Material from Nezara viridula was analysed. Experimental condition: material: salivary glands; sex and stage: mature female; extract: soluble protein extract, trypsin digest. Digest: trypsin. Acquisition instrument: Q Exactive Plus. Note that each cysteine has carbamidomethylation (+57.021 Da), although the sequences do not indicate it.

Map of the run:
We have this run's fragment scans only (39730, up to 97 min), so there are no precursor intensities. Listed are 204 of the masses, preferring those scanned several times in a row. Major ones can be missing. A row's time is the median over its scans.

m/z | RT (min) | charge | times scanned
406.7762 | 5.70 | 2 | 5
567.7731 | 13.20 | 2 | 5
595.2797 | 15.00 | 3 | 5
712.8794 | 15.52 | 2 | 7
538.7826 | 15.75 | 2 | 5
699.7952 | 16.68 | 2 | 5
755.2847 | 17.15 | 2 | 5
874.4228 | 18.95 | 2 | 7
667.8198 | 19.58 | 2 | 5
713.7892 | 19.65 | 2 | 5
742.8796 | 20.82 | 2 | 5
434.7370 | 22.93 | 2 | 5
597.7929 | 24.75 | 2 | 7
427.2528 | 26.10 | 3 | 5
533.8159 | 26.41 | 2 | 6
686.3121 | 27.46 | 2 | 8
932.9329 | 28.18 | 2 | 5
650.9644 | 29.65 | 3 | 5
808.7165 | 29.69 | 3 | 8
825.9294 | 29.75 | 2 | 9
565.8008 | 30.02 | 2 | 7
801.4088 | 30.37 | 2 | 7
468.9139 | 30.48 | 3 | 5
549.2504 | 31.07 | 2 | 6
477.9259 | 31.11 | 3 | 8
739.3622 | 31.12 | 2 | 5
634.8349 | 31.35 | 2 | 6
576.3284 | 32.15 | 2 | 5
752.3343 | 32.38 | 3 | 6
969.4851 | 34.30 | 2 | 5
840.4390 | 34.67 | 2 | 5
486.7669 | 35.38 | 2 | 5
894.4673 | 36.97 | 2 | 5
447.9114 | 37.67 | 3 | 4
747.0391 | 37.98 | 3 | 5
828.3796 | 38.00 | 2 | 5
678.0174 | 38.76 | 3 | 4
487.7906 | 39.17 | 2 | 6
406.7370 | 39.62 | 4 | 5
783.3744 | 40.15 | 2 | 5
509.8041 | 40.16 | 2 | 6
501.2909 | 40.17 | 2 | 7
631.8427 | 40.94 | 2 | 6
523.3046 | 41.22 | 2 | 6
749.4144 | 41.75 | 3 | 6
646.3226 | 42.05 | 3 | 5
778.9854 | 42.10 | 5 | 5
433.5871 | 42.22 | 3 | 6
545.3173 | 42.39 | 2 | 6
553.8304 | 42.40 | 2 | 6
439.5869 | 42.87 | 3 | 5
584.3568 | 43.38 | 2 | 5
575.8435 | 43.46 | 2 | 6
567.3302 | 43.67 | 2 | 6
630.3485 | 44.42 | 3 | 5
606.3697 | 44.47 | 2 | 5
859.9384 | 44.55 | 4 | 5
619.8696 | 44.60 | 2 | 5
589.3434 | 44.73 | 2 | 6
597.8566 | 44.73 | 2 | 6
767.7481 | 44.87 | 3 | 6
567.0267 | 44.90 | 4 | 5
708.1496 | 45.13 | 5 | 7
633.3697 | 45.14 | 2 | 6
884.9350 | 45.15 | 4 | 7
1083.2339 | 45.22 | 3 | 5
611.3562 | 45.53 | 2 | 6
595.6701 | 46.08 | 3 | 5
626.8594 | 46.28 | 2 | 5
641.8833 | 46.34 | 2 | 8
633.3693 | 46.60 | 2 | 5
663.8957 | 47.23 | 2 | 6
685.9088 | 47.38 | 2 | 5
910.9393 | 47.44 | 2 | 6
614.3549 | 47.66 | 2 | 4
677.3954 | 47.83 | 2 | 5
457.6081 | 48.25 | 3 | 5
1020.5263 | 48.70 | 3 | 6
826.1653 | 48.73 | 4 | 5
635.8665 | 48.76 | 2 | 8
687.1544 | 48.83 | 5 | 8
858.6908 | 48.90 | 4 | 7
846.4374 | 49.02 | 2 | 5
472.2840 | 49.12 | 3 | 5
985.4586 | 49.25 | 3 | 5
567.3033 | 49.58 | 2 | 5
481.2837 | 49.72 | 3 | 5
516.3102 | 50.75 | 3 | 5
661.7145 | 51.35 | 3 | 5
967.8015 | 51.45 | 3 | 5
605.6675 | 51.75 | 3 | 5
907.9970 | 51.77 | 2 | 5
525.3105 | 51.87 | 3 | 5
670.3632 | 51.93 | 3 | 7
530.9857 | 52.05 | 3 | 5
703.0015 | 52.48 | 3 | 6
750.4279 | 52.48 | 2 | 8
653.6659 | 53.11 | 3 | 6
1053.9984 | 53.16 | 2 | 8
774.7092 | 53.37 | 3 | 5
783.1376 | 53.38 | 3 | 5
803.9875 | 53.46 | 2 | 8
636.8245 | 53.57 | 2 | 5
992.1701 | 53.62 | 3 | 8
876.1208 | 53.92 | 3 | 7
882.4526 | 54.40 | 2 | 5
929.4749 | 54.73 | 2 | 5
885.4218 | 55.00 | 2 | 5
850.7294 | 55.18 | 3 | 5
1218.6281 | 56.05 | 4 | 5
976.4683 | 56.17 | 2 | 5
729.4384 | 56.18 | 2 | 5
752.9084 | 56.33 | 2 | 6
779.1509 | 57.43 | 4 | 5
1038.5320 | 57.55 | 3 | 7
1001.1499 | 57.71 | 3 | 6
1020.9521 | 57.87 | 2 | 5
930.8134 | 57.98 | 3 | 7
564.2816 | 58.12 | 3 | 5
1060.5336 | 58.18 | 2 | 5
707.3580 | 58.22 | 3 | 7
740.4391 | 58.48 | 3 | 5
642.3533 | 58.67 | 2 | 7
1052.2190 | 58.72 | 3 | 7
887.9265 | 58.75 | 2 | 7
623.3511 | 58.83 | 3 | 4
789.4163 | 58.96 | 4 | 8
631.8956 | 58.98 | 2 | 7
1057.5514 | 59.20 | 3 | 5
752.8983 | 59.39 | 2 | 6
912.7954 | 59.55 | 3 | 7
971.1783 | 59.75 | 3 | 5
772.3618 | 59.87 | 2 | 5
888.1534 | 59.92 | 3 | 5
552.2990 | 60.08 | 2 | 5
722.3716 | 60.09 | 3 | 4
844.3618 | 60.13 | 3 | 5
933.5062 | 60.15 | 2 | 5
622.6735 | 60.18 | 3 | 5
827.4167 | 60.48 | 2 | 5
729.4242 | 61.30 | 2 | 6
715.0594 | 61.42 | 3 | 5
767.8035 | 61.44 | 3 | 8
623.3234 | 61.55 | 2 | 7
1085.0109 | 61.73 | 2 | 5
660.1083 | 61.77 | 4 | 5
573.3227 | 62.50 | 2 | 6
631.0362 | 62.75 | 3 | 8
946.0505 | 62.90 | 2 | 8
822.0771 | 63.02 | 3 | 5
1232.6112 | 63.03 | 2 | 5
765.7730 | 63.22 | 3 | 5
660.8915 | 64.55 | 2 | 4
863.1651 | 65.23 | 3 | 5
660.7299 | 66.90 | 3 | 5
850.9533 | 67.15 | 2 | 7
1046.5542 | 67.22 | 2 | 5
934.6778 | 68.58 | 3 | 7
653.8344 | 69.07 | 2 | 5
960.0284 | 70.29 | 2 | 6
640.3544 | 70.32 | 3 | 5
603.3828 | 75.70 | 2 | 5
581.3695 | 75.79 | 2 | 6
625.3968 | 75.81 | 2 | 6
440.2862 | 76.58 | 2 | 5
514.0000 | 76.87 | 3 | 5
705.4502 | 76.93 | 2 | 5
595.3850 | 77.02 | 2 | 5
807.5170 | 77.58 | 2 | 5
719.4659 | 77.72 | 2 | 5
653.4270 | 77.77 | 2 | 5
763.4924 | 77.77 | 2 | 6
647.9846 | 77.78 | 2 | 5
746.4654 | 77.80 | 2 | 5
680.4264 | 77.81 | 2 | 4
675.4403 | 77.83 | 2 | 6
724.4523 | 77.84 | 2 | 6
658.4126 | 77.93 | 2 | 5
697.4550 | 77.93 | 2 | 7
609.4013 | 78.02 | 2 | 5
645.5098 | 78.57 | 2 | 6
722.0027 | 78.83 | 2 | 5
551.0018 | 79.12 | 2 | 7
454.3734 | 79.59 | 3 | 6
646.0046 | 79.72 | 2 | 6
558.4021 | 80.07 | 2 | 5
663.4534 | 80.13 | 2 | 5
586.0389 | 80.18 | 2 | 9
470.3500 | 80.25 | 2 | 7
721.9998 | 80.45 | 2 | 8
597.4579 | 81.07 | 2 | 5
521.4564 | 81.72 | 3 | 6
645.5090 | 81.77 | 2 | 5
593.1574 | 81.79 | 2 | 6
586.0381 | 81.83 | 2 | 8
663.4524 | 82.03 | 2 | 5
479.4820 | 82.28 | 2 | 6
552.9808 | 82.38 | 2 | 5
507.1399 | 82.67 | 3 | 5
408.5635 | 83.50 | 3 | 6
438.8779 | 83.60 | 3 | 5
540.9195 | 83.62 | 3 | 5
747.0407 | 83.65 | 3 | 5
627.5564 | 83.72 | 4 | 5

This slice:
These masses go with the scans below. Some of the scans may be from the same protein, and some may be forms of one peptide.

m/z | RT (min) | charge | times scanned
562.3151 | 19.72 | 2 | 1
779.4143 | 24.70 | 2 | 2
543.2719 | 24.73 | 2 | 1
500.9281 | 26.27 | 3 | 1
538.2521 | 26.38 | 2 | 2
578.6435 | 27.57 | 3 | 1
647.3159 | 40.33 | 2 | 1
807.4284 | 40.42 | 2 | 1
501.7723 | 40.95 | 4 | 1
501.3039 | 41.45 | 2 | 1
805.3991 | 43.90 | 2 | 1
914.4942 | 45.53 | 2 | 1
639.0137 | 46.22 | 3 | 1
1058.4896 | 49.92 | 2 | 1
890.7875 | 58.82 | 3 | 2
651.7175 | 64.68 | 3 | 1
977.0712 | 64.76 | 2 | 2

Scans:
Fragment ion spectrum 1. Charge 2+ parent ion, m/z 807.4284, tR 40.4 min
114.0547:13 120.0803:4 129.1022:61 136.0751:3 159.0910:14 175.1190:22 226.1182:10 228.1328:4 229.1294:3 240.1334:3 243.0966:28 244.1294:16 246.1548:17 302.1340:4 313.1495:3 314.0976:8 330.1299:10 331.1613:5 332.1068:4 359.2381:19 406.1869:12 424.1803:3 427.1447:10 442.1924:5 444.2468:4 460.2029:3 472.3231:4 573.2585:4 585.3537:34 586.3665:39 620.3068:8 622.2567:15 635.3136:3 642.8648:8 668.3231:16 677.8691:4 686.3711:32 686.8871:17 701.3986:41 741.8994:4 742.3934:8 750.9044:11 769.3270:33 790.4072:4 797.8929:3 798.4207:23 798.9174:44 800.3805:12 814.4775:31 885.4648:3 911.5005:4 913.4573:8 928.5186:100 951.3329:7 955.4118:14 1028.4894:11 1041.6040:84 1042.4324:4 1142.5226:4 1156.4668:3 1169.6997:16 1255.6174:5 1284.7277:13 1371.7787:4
Best match: (ac)-AESDKLNIDNIIAR
Reliability: 0.99
Other contenders: nothing close
Protein: Serine/threonine-protein phosphatase (NEZAVI_LOCUS3348, A0A9P0E9Q6)
Ions assigned:
  175.1190 y1
  246.1548 y2
  359.2381 y3
  472.3231 y4
  586.3665 y5
  701.3986 y6
  814.4775 y7
  928.5186 y8
  1041.6040 y9
  1169.6997 y10
  585.3537 y10++
  1284.7277 y11
  642.8648 y11++
  750.9044 y13++
  114.0547 b1
  243.0966 b2
  330.1299 b3
  573.2585 b5
  800.3805 b7
  913.4573 b8
  1028.4894 b9
  1142.5226 b10
  1255.6174 b11
  229.1294 y2-NH3
  911.5005 y8-NH3
  677.8691 y12-NH3++
  741.8994 y13-H2O++
  742.3934 y13-NH3++
  427.1447 b4-H2O
  668.3231 b6-H2O
  302.1340 a3
  885.4648 a8
  798.4207 p-H2O++
  798.9174 p-NH3++
  228.1328 internal-LN
  244.1294 internal-DK
  313.1495 internal-SDK-H2O
  314.0976 internal-ESD-H2O
  331.1613 internal-SDK
  332.1068 internal-ESD
  444.2468 internal-SDKL
  460.2029 internal-ESDK

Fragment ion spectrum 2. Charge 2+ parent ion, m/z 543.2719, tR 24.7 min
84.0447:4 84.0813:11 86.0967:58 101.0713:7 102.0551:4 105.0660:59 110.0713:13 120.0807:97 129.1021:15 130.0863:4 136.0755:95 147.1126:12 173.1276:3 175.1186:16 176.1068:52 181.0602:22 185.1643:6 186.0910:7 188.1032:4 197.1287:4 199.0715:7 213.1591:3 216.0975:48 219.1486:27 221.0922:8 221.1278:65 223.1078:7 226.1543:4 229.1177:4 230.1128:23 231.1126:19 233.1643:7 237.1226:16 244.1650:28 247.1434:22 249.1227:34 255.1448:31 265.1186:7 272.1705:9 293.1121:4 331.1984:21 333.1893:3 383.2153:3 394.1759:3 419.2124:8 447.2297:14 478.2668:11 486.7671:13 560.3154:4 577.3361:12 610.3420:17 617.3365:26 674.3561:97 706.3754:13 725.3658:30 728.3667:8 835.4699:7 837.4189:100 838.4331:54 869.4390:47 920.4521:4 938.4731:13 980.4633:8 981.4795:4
Best match: FTYGGLNTGR
Reliability: 0.99
Other contenders: nothing close
Protein: Serine/threonine-protein phosphatase (NEZAVI_LOCUS3348, A0A9P0E9Q6)
Ions assigned:
  175.1186 y1
  333.1893 y3
  447.2297 y4
  560.3154 y5
  617.3365 y6
  674.3561 y7
  837.4189 y8
  419.2124 y8++
  938.4731 y9
  249.1227 b2
  920.4521 y9-H2O
  231.1126 b2-H2O
  394.1759 b3-H2O
  221.1278 a2
  188.1032 internal-NT-CO
  216.0975 internal-NT
  221.0922 internal-YG
  237.1226 internal-TY-CO
  265.1186 internal-TY
  86.0967 imm. L/I
  120.0807 imm. F
  136.0755 imm. Y

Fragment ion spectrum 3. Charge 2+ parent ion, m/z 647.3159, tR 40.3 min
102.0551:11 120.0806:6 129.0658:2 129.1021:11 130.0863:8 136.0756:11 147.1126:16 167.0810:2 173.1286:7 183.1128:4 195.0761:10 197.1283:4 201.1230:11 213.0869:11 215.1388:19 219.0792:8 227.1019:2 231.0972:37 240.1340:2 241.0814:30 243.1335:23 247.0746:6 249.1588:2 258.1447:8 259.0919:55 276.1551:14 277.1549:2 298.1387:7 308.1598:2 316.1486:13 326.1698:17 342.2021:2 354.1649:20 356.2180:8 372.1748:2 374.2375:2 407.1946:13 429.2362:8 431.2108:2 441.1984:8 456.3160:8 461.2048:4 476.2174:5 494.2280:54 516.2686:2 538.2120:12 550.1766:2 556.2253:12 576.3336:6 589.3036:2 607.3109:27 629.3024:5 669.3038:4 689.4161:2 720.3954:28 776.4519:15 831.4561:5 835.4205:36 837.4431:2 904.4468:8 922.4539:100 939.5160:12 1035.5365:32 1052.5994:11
Best match: EEISDLLSMEK
Reliability: 0.99
Other contenders: nothing close
Protein: Delta-1-pyrroline-5-carboxylate synthase (NEZAVI_LOCUS8118, A0A9P0HA80)
Ions assigned:
  147.1126 y1
  276.1551 y2
  407.1946 y3
  494.2280 y4
  607.3109 y5
  720.3954 y6
  835.4205 y7
  922.4539 y8
  1035.5365 y9
  259.0919 b2
  372.1748 b3
  129.1021 y1-H2O
  130.0863 y1-NH3
  258.1447 y2-H2O
  476.2174 y4-H2O
  589.3036 y5-H2O
  904.4468 y8-H2O
  241.0814 b2-H2O
  354.1649 b3-H2O
  441.1984 b4-H2O
  556.2253 b5-H2O
  669.3038 b6-H2O
  102.0551 a1
  231.0972 a2
  173.1286 internal-IS-CO
  183.1128 internal-IS-H2O
  201.1230 internal-IS
  215.1388 internal-EI-CO
  219.0792 internal-SM
  243.1335 internal-EI
  298.1387 internal-ISD-H2O
  316.1486 internal-ISD
  342.2021 internal-DLL
  429.2362 internal-ISDL
  461.2048 internal-LSME

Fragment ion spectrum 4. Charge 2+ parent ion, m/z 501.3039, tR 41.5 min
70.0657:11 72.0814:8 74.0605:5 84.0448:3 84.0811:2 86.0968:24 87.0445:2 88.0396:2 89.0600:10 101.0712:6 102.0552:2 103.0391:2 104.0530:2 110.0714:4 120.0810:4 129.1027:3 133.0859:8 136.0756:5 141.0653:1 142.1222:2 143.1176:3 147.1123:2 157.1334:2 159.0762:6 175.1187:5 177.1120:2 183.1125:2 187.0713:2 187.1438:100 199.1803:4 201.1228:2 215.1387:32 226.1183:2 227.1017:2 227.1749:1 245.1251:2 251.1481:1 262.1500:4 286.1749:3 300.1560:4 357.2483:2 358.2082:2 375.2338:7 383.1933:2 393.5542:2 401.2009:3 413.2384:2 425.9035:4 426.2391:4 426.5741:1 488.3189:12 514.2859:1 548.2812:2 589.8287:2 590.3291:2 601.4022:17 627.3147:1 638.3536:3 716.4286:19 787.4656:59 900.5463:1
Best match: TLADLLISR
Reliability: 0.99
Other contenders: nothing close
Protein: Delta-1-pyrroline-5-carboxylate synthase (NEZAVI_LOCUS8118, A0A9P0HA80)
Ions assigned:
  175.1187 y1
  262.1500 y2
  375.2338 y3
  488.3189 y4
  601.4022 y5
  716.4286 y6
  787.4656 y7
  900.5463 y8
  215.1387 b2
  286.1749 b3
  401.2009 b4
  514.2859 b5
  245.1251 y2-NH3
  358.2082 y3-NH3
  383.1933 b4-H2O
  74.0605 a1
  187.1438 a2
  159.0762 internal-AD-CO
  183.1125 internal-IS-H2O
  187.0713 internal-AD
  199.1803 internal-LL-CO
  201.1228 internal-IS
  227.1749 internal-LL
  300.1560 internal-LAD
  413.2384 internal-LADL
  86.0968 imm. L/I
  88.0396 imm. D

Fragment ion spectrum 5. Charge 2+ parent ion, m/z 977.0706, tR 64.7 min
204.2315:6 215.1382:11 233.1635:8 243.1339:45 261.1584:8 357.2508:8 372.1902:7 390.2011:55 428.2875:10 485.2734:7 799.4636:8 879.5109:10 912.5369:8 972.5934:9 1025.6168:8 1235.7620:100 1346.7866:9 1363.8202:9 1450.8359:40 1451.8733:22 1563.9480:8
Best match: ELFLSQPILLELEAPLK
Reliability: 0.99
Other contenders: nothing close
Protein: Serine/threonine-protein phosphatase (NEZAVI_LOCUS3348, A0A9P0E9Q6)
Ions assigned:
  357.2508 y3
  428.2875 y4
  799.4636 y7
  912.5369 y8
  1025.6168 y9
  1235.7620 y11
  1363.8202 y12
  1450.8359 y13
  1563.9480 y14
  243.1339 b2
  390.2011 b3
  1346.7866 y12-NH3
  372.1902 b3-H2O
  485.2734 b4-H2O
  215.1382 a2
  233.1635 internal-LF-CO
  261.1584 internal-LF

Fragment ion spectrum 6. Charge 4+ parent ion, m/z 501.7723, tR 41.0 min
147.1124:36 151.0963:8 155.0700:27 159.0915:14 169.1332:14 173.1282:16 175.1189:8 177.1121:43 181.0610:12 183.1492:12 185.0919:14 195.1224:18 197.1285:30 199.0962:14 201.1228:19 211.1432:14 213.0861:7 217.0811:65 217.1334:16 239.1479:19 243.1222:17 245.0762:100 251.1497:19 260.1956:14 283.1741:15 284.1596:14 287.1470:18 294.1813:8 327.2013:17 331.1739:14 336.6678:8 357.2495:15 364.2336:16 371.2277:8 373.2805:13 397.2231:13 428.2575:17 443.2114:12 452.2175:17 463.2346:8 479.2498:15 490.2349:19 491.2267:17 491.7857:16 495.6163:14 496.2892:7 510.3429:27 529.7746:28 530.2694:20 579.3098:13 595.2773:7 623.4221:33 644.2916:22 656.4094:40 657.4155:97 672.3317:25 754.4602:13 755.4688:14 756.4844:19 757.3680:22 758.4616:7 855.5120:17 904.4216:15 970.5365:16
Best match: QLEHPTTNLDTMIHLIK
Reliability: 0.95
Other contenders: nothing close
Protein: Amino acid transporter transmembrane domain-containing protein (NEZAVI_LOCUS6769, A0A9P0MMZ5)
Ions assigned:
  147.1124 y1
  260.1956 y2
  373.2805 y3
  510.3429 y4
  623.4221 y5
  754.4602 y6
  855.5120 y7
  428.2575 y7++
  970.5365 y8
  490.2349 b4-H2O
  491.2267 b4-NH3
  904.4216 b8-NH3
  452.2175 b8-H2O++

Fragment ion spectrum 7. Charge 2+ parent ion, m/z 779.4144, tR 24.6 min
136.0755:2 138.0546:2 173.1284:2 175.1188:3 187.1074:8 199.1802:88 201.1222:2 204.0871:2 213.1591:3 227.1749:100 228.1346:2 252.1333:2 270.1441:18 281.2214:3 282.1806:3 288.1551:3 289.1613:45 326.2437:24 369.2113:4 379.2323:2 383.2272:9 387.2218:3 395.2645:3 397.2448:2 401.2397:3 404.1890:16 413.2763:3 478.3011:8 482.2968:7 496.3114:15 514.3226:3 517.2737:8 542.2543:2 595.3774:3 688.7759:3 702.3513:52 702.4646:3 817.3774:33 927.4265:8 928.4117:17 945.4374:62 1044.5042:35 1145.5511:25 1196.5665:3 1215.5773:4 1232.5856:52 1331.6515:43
Best match: IIVSTVQDGQIDNR
Reliability: 0.99
Other contenders: nothing close
Protein: Delta-1-pyrroline-5-carboxylate synthase (NEZAVI_LOCUS8118, A0A9P0HA80)
Ions assigned:
  175.1188 y1
  289.1613 y2
  404.1890 y3
  517.2737 y4
  702.3513 y6
  817.3774 y7
  945.4374 y8
  1044.5042 y9
  1145.5511 y10
  1232.5856 y11
  1331.6515 y12
  227.1749 b2
  326.2437 b3
  413.2763 b4
  514.3226 b5
  927.4265 y8-H2O
  928.4117 y8-NH3
  395.2645 b4-H2O
  496.3114 b5-H2O
  595.3774 b6-H2O
  199.1802 a2
  173.1284 internal-TV-CO
  187.1074 internal-VS
  201.1222 internal-TV
  213.1591 internal-IV
  228.1346 internal-VQ
  270.1441 internal-VST-H2O
  288.1551 internal-VST
  387.2218 internal-VSTV
  401.2397 internal-IVST

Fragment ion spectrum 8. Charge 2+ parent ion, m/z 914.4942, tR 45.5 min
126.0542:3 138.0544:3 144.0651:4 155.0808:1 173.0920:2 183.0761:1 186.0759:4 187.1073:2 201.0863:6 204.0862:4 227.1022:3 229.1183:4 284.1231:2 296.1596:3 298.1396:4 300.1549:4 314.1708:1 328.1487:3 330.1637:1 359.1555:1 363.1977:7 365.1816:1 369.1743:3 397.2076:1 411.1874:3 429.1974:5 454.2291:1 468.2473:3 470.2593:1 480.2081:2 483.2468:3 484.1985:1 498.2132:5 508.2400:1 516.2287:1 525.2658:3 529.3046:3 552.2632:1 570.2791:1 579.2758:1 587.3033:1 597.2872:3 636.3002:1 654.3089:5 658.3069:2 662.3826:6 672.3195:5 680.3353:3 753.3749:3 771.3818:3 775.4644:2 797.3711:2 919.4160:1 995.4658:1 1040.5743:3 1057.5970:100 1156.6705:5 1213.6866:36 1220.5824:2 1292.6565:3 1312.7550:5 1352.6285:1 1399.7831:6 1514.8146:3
Best match: EALDSVGVPNAISLVSTR
Reliability: 0.99
Other contenders: nothing close
Protein: Delta-1-pyrroline-5-carboxylate synthase (NEZAVI_LOCUS8118, A0A9P0HA80)
Ions assigned:
  363.1977 y3
  662.3826 y6
  775.4644 y7
  1057.5970 y10
  529.3046 y10++
  1156.6705 y11
  1213.6866 y12
  1312.7550 y13
  1399.7831 y14
  1514.8146 y15
  201.0863 b2
  314.1708 b3
  429.1974 b4
  516.2287 b5
  672.3195 b7
  771.3818 b8
  1040.5743 y10-NH3
  183.0761 b2-H2O
  296.1596 b3-H2O
  411.1874 b4-H2O
  498.2132 b5-H2O
  597.2872 b6-H2O
  654.3089 b7-H2O
  753.3749 b8-H2O
  173.0920 a2
  187.1073 internal-SV
  229.1183 internal-LD
  300.1549 internal-ALD
  359.1555 internal-DSVG

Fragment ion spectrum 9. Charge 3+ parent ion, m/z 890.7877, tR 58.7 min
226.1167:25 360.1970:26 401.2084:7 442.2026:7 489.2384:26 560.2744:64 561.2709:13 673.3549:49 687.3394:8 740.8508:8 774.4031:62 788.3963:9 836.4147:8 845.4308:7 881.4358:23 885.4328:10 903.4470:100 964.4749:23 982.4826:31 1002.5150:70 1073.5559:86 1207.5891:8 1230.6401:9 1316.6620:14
Best match: LGTFFTDVTPQFSGVAVETLAENAR
Reliability: 0.99
Other contenders: nothing close
Protein: Delta-1-pyrroline-5-carboxylate synthase (NEZAVI_LOCUS8118, A0A9P0HA80)
Ions assigned:
  360.1970 y3
  489.2384 y4
  560.2744 y5
  673.3549 y6
  774.4031 y7
  903.4470 y8
  1002.5150 y9
  1073.5559 y10
  1316.6620 y13
  881.4358 b8
  982.4826 b9
  1207.5891 b11
  885.4328 y8-H2O
  836.4147 y16-NH3++
  964.4749 b9-H2O
  226.1167 internal-PQ

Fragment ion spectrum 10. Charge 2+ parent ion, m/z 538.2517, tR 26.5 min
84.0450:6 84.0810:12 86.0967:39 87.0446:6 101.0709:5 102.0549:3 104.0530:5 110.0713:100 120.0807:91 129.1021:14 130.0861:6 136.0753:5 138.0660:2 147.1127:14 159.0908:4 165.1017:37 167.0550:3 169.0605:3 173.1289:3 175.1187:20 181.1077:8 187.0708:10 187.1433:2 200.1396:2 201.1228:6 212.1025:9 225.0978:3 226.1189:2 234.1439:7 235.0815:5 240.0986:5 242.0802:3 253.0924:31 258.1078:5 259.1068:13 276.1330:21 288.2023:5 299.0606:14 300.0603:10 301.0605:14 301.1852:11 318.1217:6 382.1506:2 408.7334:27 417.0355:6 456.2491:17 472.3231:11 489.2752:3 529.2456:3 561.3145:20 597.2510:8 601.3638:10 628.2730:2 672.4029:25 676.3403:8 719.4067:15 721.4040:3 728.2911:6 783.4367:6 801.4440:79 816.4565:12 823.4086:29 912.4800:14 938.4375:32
Best match: HDFDLICR
Reliability: 0.99
Other contenders: nothing close
Protein: Serine/threonine-protein phosphatase (NEZAVI_LOCUS3348, A0A9P0E9Q6)
Ions assigned:
  175.1187 y1
  561.3145 y4
  676.3403 y5
  823.4086 y6
  938.4375 y7
  253.0924 b2
  628.2730 b5
  318.1217 y2-NH3
  235.0815 b2-H2O
  382.1506 b3-H2O
  225.0978 a2
  529.2456 p-H2O++
  86.0967 imm. L/I
  110.0713 imm. H
  120.0807 imm. F
Looks chimeric with: FQEAEAIIR/2 at m/z 538.79, with b2 276.1330, y2 288.2023, y4 472.3231, y5 601.3638, y6 672.4029, y7 801.4440

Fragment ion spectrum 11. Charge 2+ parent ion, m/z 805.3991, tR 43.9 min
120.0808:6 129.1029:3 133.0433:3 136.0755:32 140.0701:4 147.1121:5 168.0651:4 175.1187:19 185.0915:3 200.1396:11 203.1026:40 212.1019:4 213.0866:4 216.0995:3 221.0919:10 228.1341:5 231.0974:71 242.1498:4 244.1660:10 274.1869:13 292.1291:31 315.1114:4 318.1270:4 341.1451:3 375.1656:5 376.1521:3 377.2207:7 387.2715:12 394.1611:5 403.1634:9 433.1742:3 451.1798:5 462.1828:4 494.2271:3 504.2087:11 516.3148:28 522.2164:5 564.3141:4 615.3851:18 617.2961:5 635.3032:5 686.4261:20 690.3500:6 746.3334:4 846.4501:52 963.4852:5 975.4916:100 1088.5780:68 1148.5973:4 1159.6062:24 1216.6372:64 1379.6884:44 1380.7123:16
Best match: TEYGALECAVEIVR
Reliability: 0.99
Other contenders: nothing close
Protein: Delta-1-pyrroline-5-carboxylate synthase (NEZAVI_LOCUS8118, A0A9P0HA80)
Ions assigned:
  175.1187 y1
  274.1869 y2
  387.2715 y3
  516.3148 y4
  615.3851 y5
  686.4261 y6
  846.4501 y7
  975.4916 y8
  1088.5780 y9
  1159.6062 y10
  1216.6372 y11
  1379.6884 y12
  690.3500 y12++
  231.0974 b2
  394.1611 b3
  451.1798 b4
  522.2164 b5
  635.3032 b6
  213.0866 b2-H2O
  376.1521 b3-H2O
  433.1742 b4-H2O
  504.2087 b5-H2O
  617.2961 b6-H2O
  746.3334 b7-H2O
  203.1026 a2
  494.2271 a5
  221.0919 internal-YG
  242.1498 internal-GAL
  292.1291 internal-YGA
  403.1634 internal-LEC
  133.0433 imm. C(cam)
  136.0755 imm. Y

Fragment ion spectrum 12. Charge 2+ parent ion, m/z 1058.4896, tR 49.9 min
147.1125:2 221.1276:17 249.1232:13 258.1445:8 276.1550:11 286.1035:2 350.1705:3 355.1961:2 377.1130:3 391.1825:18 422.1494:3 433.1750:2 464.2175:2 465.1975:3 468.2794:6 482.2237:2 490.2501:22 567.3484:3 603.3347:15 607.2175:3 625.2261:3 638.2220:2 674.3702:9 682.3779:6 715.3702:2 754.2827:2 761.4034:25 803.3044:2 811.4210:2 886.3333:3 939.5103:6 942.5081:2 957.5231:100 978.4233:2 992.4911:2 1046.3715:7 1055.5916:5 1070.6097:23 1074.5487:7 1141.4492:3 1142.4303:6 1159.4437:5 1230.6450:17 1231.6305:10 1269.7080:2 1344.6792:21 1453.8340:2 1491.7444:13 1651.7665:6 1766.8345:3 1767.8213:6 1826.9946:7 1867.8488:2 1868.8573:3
Best match: TFTDCFNCLPVSAIVDEK
Reliability: 0.99
Other contenders: nothing close
Protein: Serine/threonine-protein phosphatase (NEZAVI_LOCUS3348, A0A9P0E9Q6)
Ions assigned:
  147.1125 y1
  276.1550 y2
  391.1825 y3
  490.2501 y4
  603.3347 y5
  674.3702 y6
  761.4034 y7
  957.5231 y9
  1070.6097 y10
  1230.6450 y11
  1344.6792 y12
  1491.7444 y13
  1651.7665 y14
  1867.8488 y16
  249.1232 b2
  350.1705 b3
  465.1975 b4
  625.2261 b5
  886.3333 b7
  1046.3715 b8
  1159.4437 b9
  258.1445 y2-H2O
  939.5103 y9-H2O
  607.2175 b5-H2O
  754.2827 b6-H2O
  1141.4492 b9-H2O
  1142.4303 b9-NH3
  221.1276 a2
  355.1961 internal-PVSA
  377.1130 internal-TDC
  422.1494 internal-CFN
  468.2794 internal-PVSAI
  567.3484 internal-PVSAIV
  1868.8573 y16 isotope

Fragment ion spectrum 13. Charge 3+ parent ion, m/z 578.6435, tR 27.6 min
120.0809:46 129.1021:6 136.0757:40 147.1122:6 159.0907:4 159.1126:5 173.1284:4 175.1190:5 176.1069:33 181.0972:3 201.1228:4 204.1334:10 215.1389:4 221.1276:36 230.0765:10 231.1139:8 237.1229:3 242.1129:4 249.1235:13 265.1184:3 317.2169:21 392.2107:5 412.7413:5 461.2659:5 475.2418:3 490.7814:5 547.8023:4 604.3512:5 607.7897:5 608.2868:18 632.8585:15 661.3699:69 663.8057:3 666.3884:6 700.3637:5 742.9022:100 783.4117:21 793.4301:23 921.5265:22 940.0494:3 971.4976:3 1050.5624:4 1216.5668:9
Best match: FTYGGLNTGRPVTPPR via the M+1 peak
Reliability: 0.99
Other contenders: nothing close
Protein: Serine/threonine-protein phosphatase (NEZAVI_LOCUS3348, A0A9P0E9Q6)
Ions assigned:
  175.1190 y1
  666.3884 y6
  490.7814 y9++
  547.8023 y10++
  604.3512 y11++
  632.8585 y12++
  661.3699 y13++
  742.9022 y14++
  793.4301 y15++
  249.1235 b2
  231.1139 b2-H2O
  221.1276 a2
  173.1284 internal-VT-CO
  201.1228 internal-VT
  237.1229 internal-TY-CO
  265.1184 internal-TY
  120.0809 imm. F
  136.0757 imm. Y

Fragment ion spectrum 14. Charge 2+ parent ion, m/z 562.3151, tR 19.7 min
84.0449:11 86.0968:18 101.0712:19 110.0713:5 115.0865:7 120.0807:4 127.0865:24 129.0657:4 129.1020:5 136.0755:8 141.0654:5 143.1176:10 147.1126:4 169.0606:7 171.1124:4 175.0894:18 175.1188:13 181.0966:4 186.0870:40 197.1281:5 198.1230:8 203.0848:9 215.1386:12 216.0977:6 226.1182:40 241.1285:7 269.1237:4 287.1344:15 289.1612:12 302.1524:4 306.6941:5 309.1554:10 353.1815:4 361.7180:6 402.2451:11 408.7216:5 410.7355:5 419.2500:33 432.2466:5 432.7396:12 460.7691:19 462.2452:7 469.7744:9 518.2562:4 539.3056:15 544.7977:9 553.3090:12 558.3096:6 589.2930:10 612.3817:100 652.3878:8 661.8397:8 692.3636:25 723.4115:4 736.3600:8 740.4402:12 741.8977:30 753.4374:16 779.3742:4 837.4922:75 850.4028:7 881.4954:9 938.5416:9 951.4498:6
Best match: ANTPQPLINR
Reliability: 0.99
Other contenders: nothing close
Protein: Delta-1-pyrroline-5-carboxylate synthase (NEZAVI_LOCUS8118, A0A9P0HA80)
Ions assigned:
  175.1188 y1
  289.1612 y2
  402.2451 y3
  612.3817 y5
  306.6941 y5++
  740.4402 y6
  837.4922 y7
  419.2500 y7++
  938.5416 y8
  469.7744 y8++
  186.0870 b2
  287.1344 b3
  723.4115 y6-NH3
  410.7355 y7-NH3++
  460.7691 y8-H2O++
  169.0606 b2-NH3
  269.1237 b3-H2O
  553.3090 p-H2O++
  198.1230 internal-PQ-CO
  216.0977 internal-NT
  226.1182 internal-PQ
  84.0449 imm. Q-NH3
  86.0968 imm. L/I
  101.0712 imm. Q
Looks chimeric with: SSTNFADVER/2 at m/z 563.26, with y4 518.2562, y5 589.2930, y6 736.3600, y7 850.4028, y8 951.4498

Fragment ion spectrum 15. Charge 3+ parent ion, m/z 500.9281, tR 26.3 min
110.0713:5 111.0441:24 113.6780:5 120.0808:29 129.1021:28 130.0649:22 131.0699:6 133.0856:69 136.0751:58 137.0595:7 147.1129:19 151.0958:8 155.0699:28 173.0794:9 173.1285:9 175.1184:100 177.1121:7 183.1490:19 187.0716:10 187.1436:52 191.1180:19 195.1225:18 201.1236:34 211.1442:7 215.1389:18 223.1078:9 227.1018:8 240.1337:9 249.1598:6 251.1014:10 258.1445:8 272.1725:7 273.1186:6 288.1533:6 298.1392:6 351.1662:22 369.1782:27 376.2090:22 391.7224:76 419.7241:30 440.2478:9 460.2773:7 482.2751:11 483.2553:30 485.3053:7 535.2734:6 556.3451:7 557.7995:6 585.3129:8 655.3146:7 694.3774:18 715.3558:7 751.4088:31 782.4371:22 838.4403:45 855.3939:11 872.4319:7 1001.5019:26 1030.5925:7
Best match: EGVTIYSGPHLAEK
Reliability: 0.99
Other contenders: nothing close
Protein: Delta-1-pyrroline-5-carboxylate synthase (NEZAVI_LOCUS8118, A0A9P0HA80)
Ions assigned:
  147.1129 y1
  460.2773 y4
  751.4088 y7
  376.2090 y7++
  838.4403 y8
  419.7241 y8++
  1001.5019 y9
  557.7995 y10++
  187.0716 b2
  129.1021 y1-H2O
  369.1782 b4-H2O
  258.1445 a3
  110.0713 imm. H
  136.0751 imm. Y

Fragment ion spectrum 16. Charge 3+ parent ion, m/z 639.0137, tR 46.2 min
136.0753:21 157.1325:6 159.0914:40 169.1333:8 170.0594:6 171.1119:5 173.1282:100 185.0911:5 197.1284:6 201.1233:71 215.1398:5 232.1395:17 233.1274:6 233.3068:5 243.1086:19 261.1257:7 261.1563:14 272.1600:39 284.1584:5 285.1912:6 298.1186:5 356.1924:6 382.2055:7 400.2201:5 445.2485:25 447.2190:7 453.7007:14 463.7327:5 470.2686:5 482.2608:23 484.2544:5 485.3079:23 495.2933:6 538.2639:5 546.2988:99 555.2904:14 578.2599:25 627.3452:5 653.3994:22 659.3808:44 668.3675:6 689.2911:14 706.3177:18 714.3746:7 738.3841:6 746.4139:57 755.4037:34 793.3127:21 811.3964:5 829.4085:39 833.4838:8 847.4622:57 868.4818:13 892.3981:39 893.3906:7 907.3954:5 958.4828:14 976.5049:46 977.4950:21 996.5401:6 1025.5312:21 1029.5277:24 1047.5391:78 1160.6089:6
Best match: SLAAGLNQIAETSLTNVGR
Reliability: 0.99
Other contenders: nothing close
Protein: Delta-1-pyrroline-5-carboxylate synthase (NEZAVI_LOCUS8118, A0A9P0HA80)
Ions assigned:
  232.1395 y2
  445.2485 y4
  546.2988 y5
  659.3808 y6
  746.4139 y7
  847.4622 y8
  976.5049 y9
  1047.5391 y10
  201.1233 b2
  272.1600 b3
  400.2201 b5
  627.3452 b7
  755.4037 b8
  868.4818 b9
  1029.5277 y10-H2O
  382.2055 b5-H2O
  495.2933 b6-H2O
  738.3841 b8-NH3
  173.1282 a2
  171.1119 internal-GL
  197.1284 internal-LT-H2O
  215.1398 internal-LT
  243.1086 internal-NQ
  356.1924 internal-LNQ

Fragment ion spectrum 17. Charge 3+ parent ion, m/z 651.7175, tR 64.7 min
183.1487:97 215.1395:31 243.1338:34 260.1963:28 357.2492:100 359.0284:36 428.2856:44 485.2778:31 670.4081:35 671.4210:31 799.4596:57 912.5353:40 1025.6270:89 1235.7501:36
Same neutral mass as scan 5, in a different charge state and at about the same time. The peaks in common include scan 5's b2, y3, y4, y7, y8, y9 and y11.
Best match: ELFLSQPILLELEAPLK
Reliability: 0.99
Other contenders: nothing close
Protein: Serine/threonine-protein phosphatase (NEZAVI_LOCUS3348, A0A9P0E9Q6)
Ions assigned:
  260.1963 y2
  357.2492 y3
  428.2856 y4
  670.4081 y6
  799.4596 y7
  912.5353 y8
  1025.6270 y9
  1235.7501 y11
  243.1338 b2
  485.2778 b4-H2O
  215.1395 a2

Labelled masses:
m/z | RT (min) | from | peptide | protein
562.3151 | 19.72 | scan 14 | ANTPQPLINR | Delta-1-pyrroline-5-carboxylate synthase (A0A9P0HA80)
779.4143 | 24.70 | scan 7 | IIVSTVQDGQIDNR | Delta-1-pyrroline-5-carboxylate synthase (A0A9P0HA80)
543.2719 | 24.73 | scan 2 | FTYGGLNTGR | Serine/threonine-protein phosphatase (A0A9P0E9Q6)
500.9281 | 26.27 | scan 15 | EGVTIYSGPHLAEK | Delta-1-pyrroline-5-carboxylate synthase (A0A9P0HA80)
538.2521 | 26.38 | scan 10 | HDFDLICR | Serine/threonine-protein phosphatase (A0A9P0E9Q6)
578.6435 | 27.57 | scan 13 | FTYGGLNTGRPVTPPR via the M+1 peak | Serine/threonine-protein phosphatase (A0A9P0E9Q6)
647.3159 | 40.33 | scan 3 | EEISDLLSMEK | Delta-1-pyrroline-5-carboxylate synthase (A0A9P0HA80)
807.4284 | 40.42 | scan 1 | (ac)-AESDKLNIDNIIAR | Serine/threonine-protein phosphatase (A0A9P0E9Q6)
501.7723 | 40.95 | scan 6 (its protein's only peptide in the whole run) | QLEHPTTNLDTMIHLIK | Amino acid transporter transmembrane domain-containing protein (A0A9P0MMZ5) (rests on one peptide)
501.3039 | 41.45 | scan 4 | TLADLLISR | Delta-1-pyrroline-5-carboxylate synthase (A0A9P0HA80)
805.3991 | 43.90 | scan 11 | TEYGALECAVEIVR | Delta-1-pyrroline-5-carboxylate synthase (A0A9P0HA80)
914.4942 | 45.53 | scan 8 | EALDSVGVPNAISLVSTR | Delta-1-pyrroline-5-carboxylate synthase (A0A9P0HA80)
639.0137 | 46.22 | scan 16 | SLAAGLNQIAETSLTNVGR | Delta-1-pyrroline-5-carboxylate synthase (A0A9P0HA80)
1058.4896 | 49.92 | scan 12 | TFTDCFNCLPVSAIVDEK | Serine/threonine-protein phosphatase (A0A9P0E9Q6)
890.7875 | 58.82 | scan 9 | LGTFFTDVTPQFSGVAVETLAENAR | Delta-1-pyrroline-5-carboxylate synthase (A0A9P0HA80)
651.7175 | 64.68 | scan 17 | ELFLSQPILLELEAPLK | Serine/threonine-protein phosphatase (A0A9P0E9Q6)
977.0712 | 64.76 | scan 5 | ELFLSQPILLELEAPLK | Serine/threonine-protein phosphatase (A0A9P0E9Q6)

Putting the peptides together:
- Scans 1, 2, 5, 10, 12, 13 and 17: 6 peptides of Serine/threonine-protein phosphatase (NEZAVI_LOCUS3348, A0A9P0E9Q6). These scans cover residues 2-15, 44-60, 151-168, 239-246 and 304-319 of its 328 residues.
- Scans 3, 4, 7, 8, 9, 11, 14, 15 and 16: 9 peptides of Delta-1-pyrroline-5-carboxylate synthase (NEZAVI_LOCUS8118, A0A9P0HA80). These scans cover residues 55-68, 366-390, 410-418, 436-445, 455-473, 542-570, 660-673 and 686-699 of its 732 residues.